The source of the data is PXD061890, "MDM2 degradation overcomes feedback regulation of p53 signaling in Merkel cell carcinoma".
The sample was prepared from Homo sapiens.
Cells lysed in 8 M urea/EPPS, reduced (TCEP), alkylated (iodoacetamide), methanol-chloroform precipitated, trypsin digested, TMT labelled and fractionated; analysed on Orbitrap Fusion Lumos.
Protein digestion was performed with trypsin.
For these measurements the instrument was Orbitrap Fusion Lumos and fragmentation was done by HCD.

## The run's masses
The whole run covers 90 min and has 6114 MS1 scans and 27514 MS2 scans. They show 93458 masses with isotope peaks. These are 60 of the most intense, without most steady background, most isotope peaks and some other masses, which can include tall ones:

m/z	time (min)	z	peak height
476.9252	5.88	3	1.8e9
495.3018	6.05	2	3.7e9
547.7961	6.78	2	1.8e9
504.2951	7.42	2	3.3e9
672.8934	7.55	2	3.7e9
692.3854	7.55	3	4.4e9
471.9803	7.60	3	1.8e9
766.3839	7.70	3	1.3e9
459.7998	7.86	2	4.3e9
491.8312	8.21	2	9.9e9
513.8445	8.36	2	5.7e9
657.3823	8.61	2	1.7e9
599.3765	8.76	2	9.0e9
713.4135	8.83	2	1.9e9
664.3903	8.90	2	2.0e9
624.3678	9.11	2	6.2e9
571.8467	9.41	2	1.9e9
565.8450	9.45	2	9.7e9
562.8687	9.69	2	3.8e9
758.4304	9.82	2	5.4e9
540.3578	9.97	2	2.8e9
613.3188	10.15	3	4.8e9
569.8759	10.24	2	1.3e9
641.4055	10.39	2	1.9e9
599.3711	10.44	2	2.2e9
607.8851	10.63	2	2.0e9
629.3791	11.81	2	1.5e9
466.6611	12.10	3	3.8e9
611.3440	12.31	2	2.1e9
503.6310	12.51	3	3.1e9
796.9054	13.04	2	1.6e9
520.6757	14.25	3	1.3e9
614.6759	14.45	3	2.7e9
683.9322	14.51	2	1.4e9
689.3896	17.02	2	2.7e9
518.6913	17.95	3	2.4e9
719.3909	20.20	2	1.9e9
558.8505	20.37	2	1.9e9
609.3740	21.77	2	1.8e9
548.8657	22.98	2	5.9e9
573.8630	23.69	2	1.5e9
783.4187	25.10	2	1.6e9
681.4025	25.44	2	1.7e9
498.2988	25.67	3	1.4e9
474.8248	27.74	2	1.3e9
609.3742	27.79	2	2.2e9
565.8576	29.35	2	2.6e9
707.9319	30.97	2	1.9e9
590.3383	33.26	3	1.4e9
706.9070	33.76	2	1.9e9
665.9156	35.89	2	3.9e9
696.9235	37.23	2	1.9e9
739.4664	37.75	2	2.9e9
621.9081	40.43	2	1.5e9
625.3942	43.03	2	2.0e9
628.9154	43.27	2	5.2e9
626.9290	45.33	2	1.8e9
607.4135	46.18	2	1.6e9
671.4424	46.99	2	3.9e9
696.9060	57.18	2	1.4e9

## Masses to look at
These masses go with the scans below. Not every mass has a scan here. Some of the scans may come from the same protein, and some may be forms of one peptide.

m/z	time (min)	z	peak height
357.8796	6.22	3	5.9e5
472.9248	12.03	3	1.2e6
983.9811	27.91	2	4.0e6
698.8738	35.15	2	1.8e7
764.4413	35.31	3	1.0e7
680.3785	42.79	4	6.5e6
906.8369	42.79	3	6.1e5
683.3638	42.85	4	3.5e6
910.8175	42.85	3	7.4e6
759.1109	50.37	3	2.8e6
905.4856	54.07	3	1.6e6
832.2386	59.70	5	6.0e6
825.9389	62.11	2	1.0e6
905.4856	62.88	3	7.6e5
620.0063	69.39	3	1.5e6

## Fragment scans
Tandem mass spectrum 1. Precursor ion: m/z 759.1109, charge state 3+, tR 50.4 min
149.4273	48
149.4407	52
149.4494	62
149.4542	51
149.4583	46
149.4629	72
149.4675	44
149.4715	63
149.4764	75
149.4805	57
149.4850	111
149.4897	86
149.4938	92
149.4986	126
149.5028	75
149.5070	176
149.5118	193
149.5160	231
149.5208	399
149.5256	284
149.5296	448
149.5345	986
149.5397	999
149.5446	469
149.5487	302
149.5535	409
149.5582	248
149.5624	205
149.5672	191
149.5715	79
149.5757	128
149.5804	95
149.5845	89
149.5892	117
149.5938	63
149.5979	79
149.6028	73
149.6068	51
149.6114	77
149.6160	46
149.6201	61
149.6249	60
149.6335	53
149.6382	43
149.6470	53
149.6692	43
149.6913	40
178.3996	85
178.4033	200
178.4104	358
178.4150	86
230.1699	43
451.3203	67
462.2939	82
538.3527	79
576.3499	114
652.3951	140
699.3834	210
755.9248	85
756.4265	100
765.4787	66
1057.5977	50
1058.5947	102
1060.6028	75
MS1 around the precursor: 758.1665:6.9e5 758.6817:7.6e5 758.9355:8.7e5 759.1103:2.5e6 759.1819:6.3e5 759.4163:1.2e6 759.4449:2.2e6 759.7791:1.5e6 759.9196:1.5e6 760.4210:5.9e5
Fragment annotation:
451.3203 y1
462.2939 b3²⁺
538.3527 y2
576.3499 b5²⁺
652.3951 y3
699.3834 b7²⁺
755.9248 b8²⁺
756.4265 b8²⁺ iso1
765.4787 y4
First choice: (tmtpro)-K(tmtpro)ADLDMDLLNSK(tmtpro) (prob. 90%)

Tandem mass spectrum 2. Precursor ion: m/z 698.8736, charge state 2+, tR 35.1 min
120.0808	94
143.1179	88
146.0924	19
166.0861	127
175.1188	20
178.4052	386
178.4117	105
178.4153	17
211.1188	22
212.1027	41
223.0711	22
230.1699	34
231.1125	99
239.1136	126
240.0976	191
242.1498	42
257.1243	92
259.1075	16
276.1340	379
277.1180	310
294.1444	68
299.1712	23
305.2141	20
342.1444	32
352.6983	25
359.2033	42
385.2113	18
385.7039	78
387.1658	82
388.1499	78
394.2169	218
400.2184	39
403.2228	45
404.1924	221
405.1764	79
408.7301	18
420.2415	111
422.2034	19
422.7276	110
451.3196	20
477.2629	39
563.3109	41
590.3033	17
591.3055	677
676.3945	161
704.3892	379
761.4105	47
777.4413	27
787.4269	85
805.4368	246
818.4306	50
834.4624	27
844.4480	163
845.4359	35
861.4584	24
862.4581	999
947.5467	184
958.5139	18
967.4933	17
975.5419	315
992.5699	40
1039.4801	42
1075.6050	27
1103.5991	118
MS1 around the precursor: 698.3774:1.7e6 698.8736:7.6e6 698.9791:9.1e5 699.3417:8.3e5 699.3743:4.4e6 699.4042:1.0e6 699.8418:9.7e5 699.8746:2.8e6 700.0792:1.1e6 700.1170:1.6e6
Fragment annotation:
120.0808 F immonium
166.0861 y1
242.1498 internal-IQ
257.1243 internal-QQ
276.1340 y2-H2O
277.1180 y2-NH3
294.1444 y2
299.1712 internal-GIQ
305.2141 cleaved tag
400.2184 internal-TGIQ
404.1924 y3-H2O
405.1764 y3-NH3
420.2415 b1
422.2034 y3
477.2629 b2
563.3109 a3
591.3055 b3
676.3945 a4
704.3892 b4
777.4413 a5
787.4269 b5-H2O
805.4368 b5
834.4624 a6
844.4480 b6-H2O
845.4359 b6-NH3
862.4581 b6
947.5467 a7
958.5139 b7-NH3
975.5419 b7
1075.6050 a8
1103.5991 b8
First choice: (tmtpro)-DGNITGIQQF (prob. 99%)

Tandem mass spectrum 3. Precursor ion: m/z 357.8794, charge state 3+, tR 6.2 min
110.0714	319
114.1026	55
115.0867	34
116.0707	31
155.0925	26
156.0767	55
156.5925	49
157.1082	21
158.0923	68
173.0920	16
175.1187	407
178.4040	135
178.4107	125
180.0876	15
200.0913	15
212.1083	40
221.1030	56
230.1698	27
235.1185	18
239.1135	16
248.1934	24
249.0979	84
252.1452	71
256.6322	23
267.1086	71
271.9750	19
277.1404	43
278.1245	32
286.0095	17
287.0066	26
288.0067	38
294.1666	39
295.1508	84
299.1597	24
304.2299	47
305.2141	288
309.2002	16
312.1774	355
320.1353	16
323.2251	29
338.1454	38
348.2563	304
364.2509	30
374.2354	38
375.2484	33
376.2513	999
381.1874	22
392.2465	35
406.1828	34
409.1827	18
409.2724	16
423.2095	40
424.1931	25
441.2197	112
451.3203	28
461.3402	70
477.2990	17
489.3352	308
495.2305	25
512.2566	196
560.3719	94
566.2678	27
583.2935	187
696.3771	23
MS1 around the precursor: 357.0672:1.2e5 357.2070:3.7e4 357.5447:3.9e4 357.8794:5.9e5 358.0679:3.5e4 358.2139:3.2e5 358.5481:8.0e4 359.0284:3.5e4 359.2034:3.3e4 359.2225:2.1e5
Fragment annotation:
110.0714 H immonium
156.5925 y2²⁺
157.1082 y1-H2O
158.0923 y1-NH3
175.1187 y1
212.1083 y3-H2O²⁺
239.1135 internal-EH-CO
249.0979 internal-EH-H2O
256.6322 y4²⁺
267.1086 internal-EH
294.1666 y2-H2O
295.1508 y2-NH3
305.2141 cleaved tag
312.1774 y2
320.1353 internal-AEH-H2O
338.1454 internal-AEH
348.2563 a1
376.2513 b1
409.1827 internal-AAEH
423.2095 y3-H2O
424.1931 y3-NH3
441.2197 y3
461.3402 a2
489.3352 b2
495.2305 y4-NH3
512.2566 y4
560.3719 b3
566.2678 y5-NH3
583.2935 y5
696.3771 y6
First choice: (tmtpro)-AIAAEHR (prob. 95%)

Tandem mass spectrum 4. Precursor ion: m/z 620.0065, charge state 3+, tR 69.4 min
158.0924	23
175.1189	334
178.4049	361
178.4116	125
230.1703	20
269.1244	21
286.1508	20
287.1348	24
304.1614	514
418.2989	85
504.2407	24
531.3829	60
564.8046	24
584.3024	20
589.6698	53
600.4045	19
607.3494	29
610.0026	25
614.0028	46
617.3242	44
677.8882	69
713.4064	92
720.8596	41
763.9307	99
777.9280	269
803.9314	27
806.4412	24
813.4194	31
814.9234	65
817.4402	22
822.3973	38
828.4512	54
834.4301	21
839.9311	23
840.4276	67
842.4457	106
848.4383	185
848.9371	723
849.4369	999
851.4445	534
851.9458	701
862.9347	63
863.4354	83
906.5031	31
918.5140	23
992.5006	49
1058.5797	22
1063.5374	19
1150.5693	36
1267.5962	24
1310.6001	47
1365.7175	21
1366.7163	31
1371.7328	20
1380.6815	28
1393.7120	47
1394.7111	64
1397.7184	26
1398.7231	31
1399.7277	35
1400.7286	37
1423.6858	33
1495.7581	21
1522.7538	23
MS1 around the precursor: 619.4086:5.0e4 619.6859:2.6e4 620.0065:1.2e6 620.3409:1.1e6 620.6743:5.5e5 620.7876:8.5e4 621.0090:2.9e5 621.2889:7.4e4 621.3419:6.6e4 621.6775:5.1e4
Fragment annotation: none
First choice: unassigned

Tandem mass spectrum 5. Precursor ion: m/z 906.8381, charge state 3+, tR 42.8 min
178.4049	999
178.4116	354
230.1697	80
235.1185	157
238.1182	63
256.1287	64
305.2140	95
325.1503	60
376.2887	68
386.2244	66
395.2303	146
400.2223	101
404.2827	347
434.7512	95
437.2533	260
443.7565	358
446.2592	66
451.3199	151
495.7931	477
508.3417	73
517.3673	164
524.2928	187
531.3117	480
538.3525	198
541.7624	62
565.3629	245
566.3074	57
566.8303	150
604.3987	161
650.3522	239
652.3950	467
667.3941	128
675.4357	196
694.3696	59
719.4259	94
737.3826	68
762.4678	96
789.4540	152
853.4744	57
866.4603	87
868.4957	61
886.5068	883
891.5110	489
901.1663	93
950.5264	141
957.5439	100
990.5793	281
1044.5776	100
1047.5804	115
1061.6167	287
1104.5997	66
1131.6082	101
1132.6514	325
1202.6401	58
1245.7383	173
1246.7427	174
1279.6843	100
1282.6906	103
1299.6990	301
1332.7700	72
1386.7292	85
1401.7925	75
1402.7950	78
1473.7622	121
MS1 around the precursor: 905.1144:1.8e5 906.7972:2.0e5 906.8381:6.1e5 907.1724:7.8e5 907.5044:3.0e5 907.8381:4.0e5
Fragment annotation:
235.1185 internal-PH
238.1182 internal-SPA-H2O
256.1287 internal-SPA
305.2140 cleaved tag
376.2887 a1
386.2244 y5-H2O²⁺
395.2303 y5²⁺
404.2827 b1
434.7512 y6-H2O²⁺
443.7565 y6²⁺
451.3199 y1
508.3417 y2
517.3673 b2
565.3629 y3
566.3074 y9²⁺
604.3987 b3
650.3522 y11²⁺
652.3950 y4
675.4357 b4
737.3826 y13²⁺
762.4678 b5
789.4540 y5
868.4957 y6-H2O
886.5068 y6
891.5110 b6
901.1663 p-NH3³⁺
957.5439 y7
990.5793 b7
1044.5776 y8
1061.6167 b8
1131.6082 y9
1132.6514 b9
1202.6401 y10
1245.7383 b10
1246.7427 b10 iso1
1299.6990 y11
1332.7700 b11
1386.7292 y12
1401.7925 b12-H2O
1402.7950 b12-H2O iso1
1473.7622 y13
First choice: (tmtpro)-VLSASEVAALSSPASSAPHSGGK(tmtpro) (prob. 99%)
Looks chimeric with: (tmtpro)-VSLDM(ox)M(ox)SVQANTGPPWESK(tmtpro), 3+, precursor 906.46. Ions: y2 538.3525, y3 667.3941, b4 719.4259, y4 853.4744, b5 866.4603, y5 950.5264, y6 1047.5804, y7 1104.5997

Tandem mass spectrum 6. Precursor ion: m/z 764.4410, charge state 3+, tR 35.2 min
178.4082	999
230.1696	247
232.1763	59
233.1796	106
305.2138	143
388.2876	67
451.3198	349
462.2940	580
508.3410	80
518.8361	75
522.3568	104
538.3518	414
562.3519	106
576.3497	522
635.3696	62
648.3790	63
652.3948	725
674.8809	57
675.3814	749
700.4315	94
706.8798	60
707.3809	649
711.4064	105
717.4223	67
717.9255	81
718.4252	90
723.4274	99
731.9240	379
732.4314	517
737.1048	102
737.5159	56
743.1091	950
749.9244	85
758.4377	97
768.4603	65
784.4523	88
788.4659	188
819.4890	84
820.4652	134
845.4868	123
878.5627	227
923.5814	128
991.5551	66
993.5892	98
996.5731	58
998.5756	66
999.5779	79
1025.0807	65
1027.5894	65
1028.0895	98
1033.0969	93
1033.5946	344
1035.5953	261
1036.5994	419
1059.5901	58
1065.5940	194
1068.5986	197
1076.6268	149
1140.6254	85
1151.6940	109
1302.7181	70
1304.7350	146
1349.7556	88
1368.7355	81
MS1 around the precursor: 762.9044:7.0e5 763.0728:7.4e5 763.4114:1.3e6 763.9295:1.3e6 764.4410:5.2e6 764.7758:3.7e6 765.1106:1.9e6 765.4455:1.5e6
Against scan 1, the neutral mass is about 15.99 Da heavier. Shared peaks include scan 1's b3²⁺, b5²⁺, y1, y2 and y3. Shifted by that mass, divided by the ion's charge: scan 1's b7²⁺ to 707.3809.
Fragment annotation:
305.2138 cleaved tag
451.3198 y1
462.2940 b3²⁺
518.8361 b4²⁺
538.3518 y2
576.3497 b5²⁺
635.3696 y3-NH3
652.3948 y3
707.3809 b7²⁺
737.5159 b1
743.1091 p-CH4SO³⁺
758.4377 p-H2O³⁺
820.4652 b9²⁺
878.5627 y5
923.5814 b3
993.5892 y6
1076.6268 y7-CH4SO
1140.6254 y7
1151.6940 b5
1304.7350 y9-CH4SO
1349.7556 b7-CH4SO
1368.7355 y9
First choice: (tmtpro)-K(tmtpro)ADLDM(ox)DLLNSK(tmtpro) (prob. 99%)

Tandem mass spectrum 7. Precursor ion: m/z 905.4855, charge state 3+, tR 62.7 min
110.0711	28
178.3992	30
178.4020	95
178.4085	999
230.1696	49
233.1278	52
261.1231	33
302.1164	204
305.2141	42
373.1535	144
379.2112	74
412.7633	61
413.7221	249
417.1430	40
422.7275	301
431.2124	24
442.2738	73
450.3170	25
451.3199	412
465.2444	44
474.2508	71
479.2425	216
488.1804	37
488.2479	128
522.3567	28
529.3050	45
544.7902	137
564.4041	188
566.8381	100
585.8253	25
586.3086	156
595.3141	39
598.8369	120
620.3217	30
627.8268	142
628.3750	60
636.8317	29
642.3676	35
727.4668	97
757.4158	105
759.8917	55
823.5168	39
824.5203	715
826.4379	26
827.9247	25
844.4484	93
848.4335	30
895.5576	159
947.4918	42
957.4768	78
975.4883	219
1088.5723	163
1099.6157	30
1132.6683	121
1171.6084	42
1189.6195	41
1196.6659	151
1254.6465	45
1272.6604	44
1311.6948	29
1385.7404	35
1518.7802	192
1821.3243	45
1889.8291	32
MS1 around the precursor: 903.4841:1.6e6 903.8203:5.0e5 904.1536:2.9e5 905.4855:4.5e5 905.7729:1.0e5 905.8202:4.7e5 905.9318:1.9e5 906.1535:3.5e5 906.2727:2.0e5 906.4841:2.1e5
Fragment annotation:
110.0711 H immonium
233.1278 internal-PY-CO
261.1231 internal-PY
302.1164 internal-PGM(ox)
305.2141 cleaved tag
373.1535 internal-PGM(ox)A
379.2112 b4²⁺
412.7633 y4²⁺
413.7221 b5-H2O²⁺
417.1430 internal-DPGM(ox)
422.7275 b5²⁺
431.2124 internal-TTLD
442.2738 b1
451.3199 y1
479.2425 b6-H2O²⁺
488.2479 b6²⁺
529.3050 b2
544.7902 b7²⁺
564.4041 y2
566.8381 y8-CH4SO²⁺
586.3086 b8-H2O²⁺
595.3141 b8²⁺
598.8369 y8²⁺
628.3750 b3
636.8317 b9-H2O²⁺
727.4668 y3
757.4158 b4
759.8917 b11²⁺
824.5203 y4
826.4379 b5-H2O
827.9247 b13-H2O²⁺
844.4484 b5
895.5576 y5
947.4918 a6
957.4768 b6-H2O
975.4883 b6
1088.5723 b7
1099.6157 y7
1132.6683 y8-CH4SO
1171.6084 b8-H2O
1189.6195 b8
1196.6659 y8
1272.6604 b9-H2O
1311.6948 y9
1385.7404 b10-H2O
1518.7802 b11
First choice: (tmtpro)-HSVESMITTLDPGM(ox)APYIK(tmtpro) (prob. 99%)

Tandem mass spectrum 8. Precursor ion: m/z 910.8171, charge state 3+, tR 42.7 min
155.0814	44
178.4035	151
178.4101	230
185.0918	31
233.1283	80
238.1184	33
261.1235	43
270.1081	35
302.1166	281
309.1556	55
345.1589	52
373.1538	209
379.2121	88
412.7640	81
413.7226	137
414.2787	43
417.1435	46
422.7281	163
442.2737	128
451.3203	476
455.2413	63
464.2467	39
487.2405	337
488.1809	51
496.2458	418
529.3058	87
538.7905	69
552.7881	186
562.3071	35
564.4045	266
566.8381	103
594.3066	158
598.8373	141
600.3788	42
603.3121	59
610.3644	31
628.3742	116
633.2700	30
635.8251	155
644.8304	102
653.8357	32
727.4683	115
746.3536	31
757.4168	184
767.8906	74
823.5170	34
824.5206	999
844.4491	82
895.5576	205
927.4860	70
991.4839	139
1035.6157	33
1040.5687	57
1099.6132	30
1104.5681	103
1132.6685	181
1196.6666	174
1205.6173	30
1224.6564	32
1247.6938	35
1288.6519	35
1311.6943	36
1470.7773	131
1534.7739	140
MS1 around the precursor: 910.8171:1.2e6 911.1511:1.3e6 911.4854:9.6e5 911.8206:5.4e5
Against scan 7, the neutral mass is about 15.99 Da heavier. The peaks in common include scan 7's y3, y4, y4²⁺, y5, y7, y8, y8²⁺ and y9. Shifted by that mass, divided by the ion's charge: that scan's b6 to 991.4839, b6²⁺ to 496.2458, b7 to 1104.5681, b7²⁺ to 552.7881, b8 to 1205.6173.
Fragment annotation:
155.0814 internal-PG
233.1283 internal-PY-CO
261.1235 internal-PY
270.1081 internal-DPG
302.1166 internal-PGM(ox)
373.1538 internal-PGM(ox)A
379.2121 b4²⁺
412.7640 y4²⁺
413.7226 b5-H2O²⁺
414.2787 a1
417.1435 internal-DPGM(ox)
422.7281 b5²⁺
442.2737 b1
451.3203 y1
487.2405 b6-H2O²⁺
496.2458 b6²⁺
529.3058 b2
552.7881 b7²⁺
564.4045 y2
566.8381 y8-CH4SO²⁺
594.3066 b8-H2O²⁺
598.8373 y8²⁺
600.3788 a3
603.3121 b8²⁺
610.3644 b3-H2O
628.3742 b3
633.2700 internal-PGM(ox)APY
644.8304 b9-H2O²⁺
653.8357 b9²⁺
727.4683 y3
757.4168 b4
767.8906 b11²⁺
824.5206 y4
844.4491 b5
895.5576 y5
927.4860 b6-CH4SO
991.4839 b6
1035.6157 y7-CH4SO
1040.5687 b7-CH4SO
1099.6132 y7
1104.5681 b7
1132.6685 y8-CH4SO
1196.6666 y8
1205.6173 b8
1247.6938 y9-CH4SO
1288.6519 b9-H2O
1311.6943 y9
1470.7773 b11-CH4SO
1534.7739 b11
First choice: (tmtpro)-HSVESM(ox)ITTLDPGM(ox)APYIK(tmtpro) (prob. 99%)

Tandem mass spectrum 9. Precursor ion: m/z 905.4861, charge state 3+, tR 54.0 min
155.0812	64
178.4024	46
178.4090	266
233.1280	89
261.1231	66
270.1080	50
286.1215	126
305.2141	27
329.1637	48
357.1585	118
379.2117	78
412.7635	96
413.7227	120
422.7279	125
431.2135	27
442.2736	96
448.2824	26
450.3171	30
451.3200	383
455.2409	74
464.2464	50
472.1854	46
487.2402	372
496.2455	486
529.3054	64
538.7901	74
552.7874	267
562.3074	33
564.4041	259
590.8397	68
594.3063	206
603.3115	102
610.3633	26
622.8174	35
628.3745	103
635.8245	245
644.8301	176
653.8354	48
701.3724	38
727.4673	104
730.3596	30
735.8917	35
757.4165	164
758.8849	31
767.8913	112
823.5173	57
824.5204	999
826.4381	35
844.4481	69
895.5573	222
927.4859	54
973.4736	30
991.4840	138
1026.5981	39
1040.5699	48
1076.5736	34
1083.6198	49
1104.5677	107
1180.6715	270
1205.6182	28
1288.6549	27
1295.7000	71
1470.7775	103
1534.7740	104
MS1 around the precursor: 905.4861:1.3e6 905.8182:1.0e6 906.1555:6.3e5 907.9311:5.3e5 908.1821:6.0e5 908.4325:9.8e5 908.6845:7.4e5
The same precursor as scan 7, but 9 min earlier. A modification may sit on another residue here, which would move the fragments between the two sites. Shared peaks include that scan's b5, b5²⁺, y1, y2, y3, y4, y4²⁺ and y5.
Fragment annotation:
155.0812 internal-PG
233.1280 internal-PY-CO
261.1231 internal-PY
270.1080 internal-DPG
286.1215 internal-PGM
305.2141 cleaved tag
357.1585 internal-PGMA
379.2117 b4²⁺
412.7635 y4²⁺
413.7227 b5-H2O²⁺
422.7279 b5²⁺
431.2135 internal-TTLD
442.2736 b1
448.2824 y5²⁺
451.3200 y1
487.2402 b6-H2O²⁺
496.2455 b6²⁺
529.3054 b2
552.7874 b7²⁺
564.4041 y2
590.8397 y8²⁺
594.3063 b8-H2O²⁺
603.3115 b8²⁺
610.3633 b3-H2O
628.3745 b3
644.8301 b9-H2O²⁺
653.8354 b9²⁺
701.3724 b10-H2O²⁺
727.4673 y3
757.4165 b4
758.8849 b11-H2O²⁺
767.8913 b11²⁺
824.5204 y4
826.4381 b5-H2O
844.4481 b5
895.5573 y5
927.4859 y14-NH3²⁺
973.4736 b6-H2O
991.4840 b6
1026.5981 y6
1040.5699 b7-CH4SO
1076.5736 a7
1083.6198 y7
1104.5677 b7
1180.6715 y8
1205.6182 b8
1288.6549 b9-H2O
1295.7000 y9
1470.7775 b11-CH4SO
1534.7740 b11
First choice: (tmtpro)-HSVESM(ox)ITTLDPGMAPYIK(tmtpro) (prob. 99%)

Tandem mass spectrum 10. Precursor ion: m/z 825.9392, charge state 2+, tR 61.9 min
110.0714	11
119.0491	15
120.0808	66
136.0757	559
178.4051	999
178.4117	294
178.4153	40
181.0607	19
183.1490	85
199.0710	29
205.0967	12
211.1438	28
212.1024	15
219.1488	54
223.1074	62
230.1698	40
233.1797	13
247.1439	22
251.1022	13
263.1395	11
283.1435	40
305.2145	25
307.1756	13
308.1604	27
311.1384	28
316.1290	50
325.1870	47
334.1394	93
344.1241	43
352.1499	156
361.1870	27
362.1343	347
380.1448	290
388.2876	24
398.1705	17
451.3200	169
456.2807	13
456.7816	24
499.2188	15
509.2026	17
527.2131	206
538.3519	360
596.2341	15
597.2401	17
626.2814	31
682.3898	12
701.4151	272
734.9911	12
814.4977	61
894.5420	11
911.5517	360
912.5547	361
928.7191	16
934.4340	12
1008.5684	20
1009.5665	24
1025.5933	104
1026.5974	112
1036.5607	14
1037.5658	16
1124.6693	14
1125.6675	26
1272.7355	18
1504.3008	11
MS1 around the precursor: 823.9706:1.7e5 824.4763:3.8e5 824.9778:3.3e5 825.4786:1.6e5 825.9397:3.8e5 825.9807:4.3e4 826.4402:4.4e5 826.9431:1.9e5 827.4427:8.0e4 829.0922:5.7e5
Fragment annotation:
120.0808 F immonium
136.0757 Y immonium
183.1490 internal-PL-CO
199.0710 b2-H2O
211.1438 internal-PL
212.1024 internal-NP
219.1488 internal-FV-CO
223.1074 internal-SY-CO
247.1439 internal-FV
251.1022 internal-SY
283.1435 internal-YF-CO
305.2145 cleaved tag
311.1384 internal-YF
325.1870 internal-NPL
352.1499 a3
361.1870 internal-FVN
362.1343 b3-H2O
380.1448 b3
398.1705 internal-SYF
451.3200 y1
456.2807 y5²⁺
499.2188 a4
509.2026 b4-H2O
527.2131 b4
538.3519 y2
626.2814 b5
701.4151 y3
814.4977 y4
911.5517 y5
912.5547 y5 iso1
1008.5684 y6-NH3
1009.5665 y6-NH3 iso1
1025.5933 y6
1026.5974 y6 iso1
1124.6693 y7
First choice: (ac)-SSYFVNPLYSK(tmtpro) (prob. 99%)

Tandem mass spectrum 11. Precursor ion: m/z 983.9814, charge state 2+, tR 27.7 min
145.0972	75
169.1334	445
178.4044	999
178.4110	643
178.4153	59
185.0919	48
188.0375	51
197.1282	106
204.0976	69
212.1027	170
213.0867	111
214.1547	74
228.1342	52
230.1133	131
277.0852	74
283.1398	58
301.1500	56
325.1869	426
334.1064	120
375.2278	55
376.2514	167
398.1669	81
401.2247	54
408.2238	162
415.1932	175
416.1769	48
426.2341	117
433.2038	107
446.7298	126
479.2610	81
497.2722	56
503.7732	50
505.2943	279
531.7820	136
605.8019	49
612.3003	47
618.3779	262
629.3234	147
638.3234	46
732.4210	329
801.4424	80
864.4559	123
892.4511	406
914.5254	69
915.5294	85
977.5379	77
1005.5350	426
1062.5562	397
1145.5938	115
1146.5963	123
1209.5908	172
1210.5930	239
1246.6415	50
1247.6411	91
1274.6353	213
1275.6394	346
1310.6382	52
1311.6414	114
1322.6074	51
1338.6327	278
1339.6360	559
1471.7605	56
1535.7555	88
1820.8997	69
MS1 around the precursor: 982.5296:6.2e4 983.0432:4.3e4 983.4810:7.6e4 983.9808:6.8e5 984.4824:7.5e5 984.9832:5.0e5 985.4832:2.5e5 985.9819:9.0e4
Fragment annotation:
204.0976 y2
283.1398 internal-QTA-H2O
301.1500 internal-QTA
325.1869 internal-PVQ
334.1064 internal-GM(ox)E
376.2514 b1
415.1932 y4-H2O
416.1769 y4-NH3
426.2341 internal-PVQT
433.2038 y4
497.2722 internal-PVQTA
505.2943 b2
612.3003 y6-NH3
618.3779 b3
629.3234 y6
732.4210 b4
864.4559 a5
892.4511 b5
977.5379 a6
1005.5350 b6
1062.5562 b7
1145.5938 b8-CH4SO
1146.5963 b8-CH4SO iso1
1209.5908 b8
1210.5930 b8 iso1
1274.6353 b9-CH4SO
1310.6382 a9
1338.6327 b9
First choice: (tmtpro)-AELNC(cam)LGM(ox)EPVQTAN (prob. 99%)

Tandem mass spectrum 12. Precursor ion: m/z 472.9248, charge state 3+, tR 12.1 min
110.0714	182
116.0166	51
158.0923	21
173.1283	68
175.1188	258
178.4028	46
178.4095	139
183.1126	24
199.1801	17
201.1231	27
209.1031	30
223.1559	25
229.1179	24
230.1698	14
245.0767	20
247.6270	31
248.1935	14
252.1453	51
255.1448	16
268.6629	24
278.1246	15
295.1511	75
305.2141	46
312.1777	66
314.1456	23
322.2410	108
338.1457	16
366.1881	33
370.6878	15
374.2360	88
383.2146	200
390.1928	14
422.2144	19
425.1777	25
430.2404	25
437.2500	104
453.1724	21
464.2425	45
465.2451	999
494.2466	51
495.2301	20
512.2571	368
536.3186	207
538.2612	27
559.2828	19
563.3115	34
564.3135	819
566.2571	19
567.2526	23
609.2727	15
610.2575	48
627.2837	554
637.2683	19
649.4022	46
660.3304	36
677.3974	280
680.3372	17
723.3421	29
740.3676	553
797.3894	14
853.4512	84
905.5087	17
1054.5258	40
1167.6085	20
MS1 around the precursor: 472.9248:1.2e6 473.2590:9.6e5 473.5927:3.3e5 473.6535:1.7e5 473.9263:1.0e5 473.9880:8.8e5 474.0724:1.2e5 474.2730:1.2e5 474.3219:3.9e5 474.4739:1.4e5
Fragment annotation:
110.0714 H immonium
158.0923 y1-NH3
175.1188 y1
201.1231 internal-ID-CO
209.1031 internal-AH
229.1179 internal-ID
245.0767 internal-DE
247.6270 y4-H2O²⁺
295.1511 y2-NH3
305.2141 cleaved tag
312.1777 y2
314.1456 y5²⁺
338.1457 internal-EAH
366.1881 y3-NH3
370.6878 y6²⁺
383.2146 y3
437.2500 a1
453.1724 internal-DEAH
465.2451 b1
494.2466 y4-H2O
495.2301 y4-NH3
512.2571 y4
536.3186 a2
564.3135 b2
609.2727 y5-H2O
610.2575 y5-NH3
627.2837 y5
649.4022 a3
677.3974 b3
723.3421 y6-NH3
740.3676 y6
853.4512 y7
905.5087 b5
First choice: (tmtpro)-C(cam)VIIDEAHR (prob. 99%)

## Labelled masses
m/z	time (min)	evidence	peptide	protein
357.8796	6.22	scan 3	(tmtpro)-AIAAEHR	CHD8
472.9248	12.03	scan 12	(tmtpro)-C(cam)VIIDEAHR	CHD8 (or a close relative)
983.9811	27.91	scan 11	(tmtpro)-AELNC(cam)LGM(ox)EPVQTAN	CHD8
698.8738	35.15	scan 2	(tmtpro)-DGNITGIQQF	CHD8
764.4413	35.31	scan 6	(tmtpro)-K(tmtpro)ADLDM(ox)DLLNSK(tmtpro)	CHD8
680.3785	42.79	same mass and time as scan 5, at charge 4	(tmtpro)-VLSASEVAALSSPASSAPHSGGK(tmtpro)	CHD8
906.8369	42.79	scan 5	(tmtpro)-VLSASEVAALSSPASSAPHSGGK(tmtpro)	CHD8
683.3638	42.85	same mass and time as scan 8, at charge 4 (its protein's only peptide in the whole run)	(tmtpro)-HSVESM(ox)ITTLDPGM(ox)APYIK(tmtpro)	PRRC1 (rests on one peptide)
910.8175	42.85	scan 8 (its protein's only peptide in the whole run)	(tmtpro)-HSVESM(ox)ITTLDPGM(ox)APYIK(tmtpro)	PRRC1 (rests on one peptide)
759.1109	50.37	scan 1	(tmtpro)-K(tmtpro)ADLDMDLLNSK(tmtpro)	CHD8
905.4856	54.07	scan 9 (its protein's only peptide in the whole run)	(tmtpro)-HSVESM(ox)ITTLDPGMAPYIK(tmtpro)	PRRC1 (rests on one peptide)
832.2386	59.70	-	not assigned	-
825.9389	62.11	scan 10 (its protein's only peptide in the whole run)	(ac)-SSYFVNPLYSK(tmtpro)	HOXD8 (rests on one peptide)
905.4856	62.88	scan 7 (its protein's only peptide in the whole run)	(tmtpro)-HSVESMITTLDPGM(ox)APYIK(tmtpro)	PRRC1 (rests on one peptide)
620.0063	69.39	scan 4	not assigned	-

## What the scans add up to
- Scans 1, 2, 3, 5, 6, 11 and 12: 6 peptides of Chromodomain-helicase-DNA-binding protein 8 (CHD8, Q9HCK8). These scans cover residues 421-443, 944-952, 1289-1298, 1380-1391, 1667-1673 and 2374-2388 of its 2581 residues. 1 of the peptides could also come from a close relative.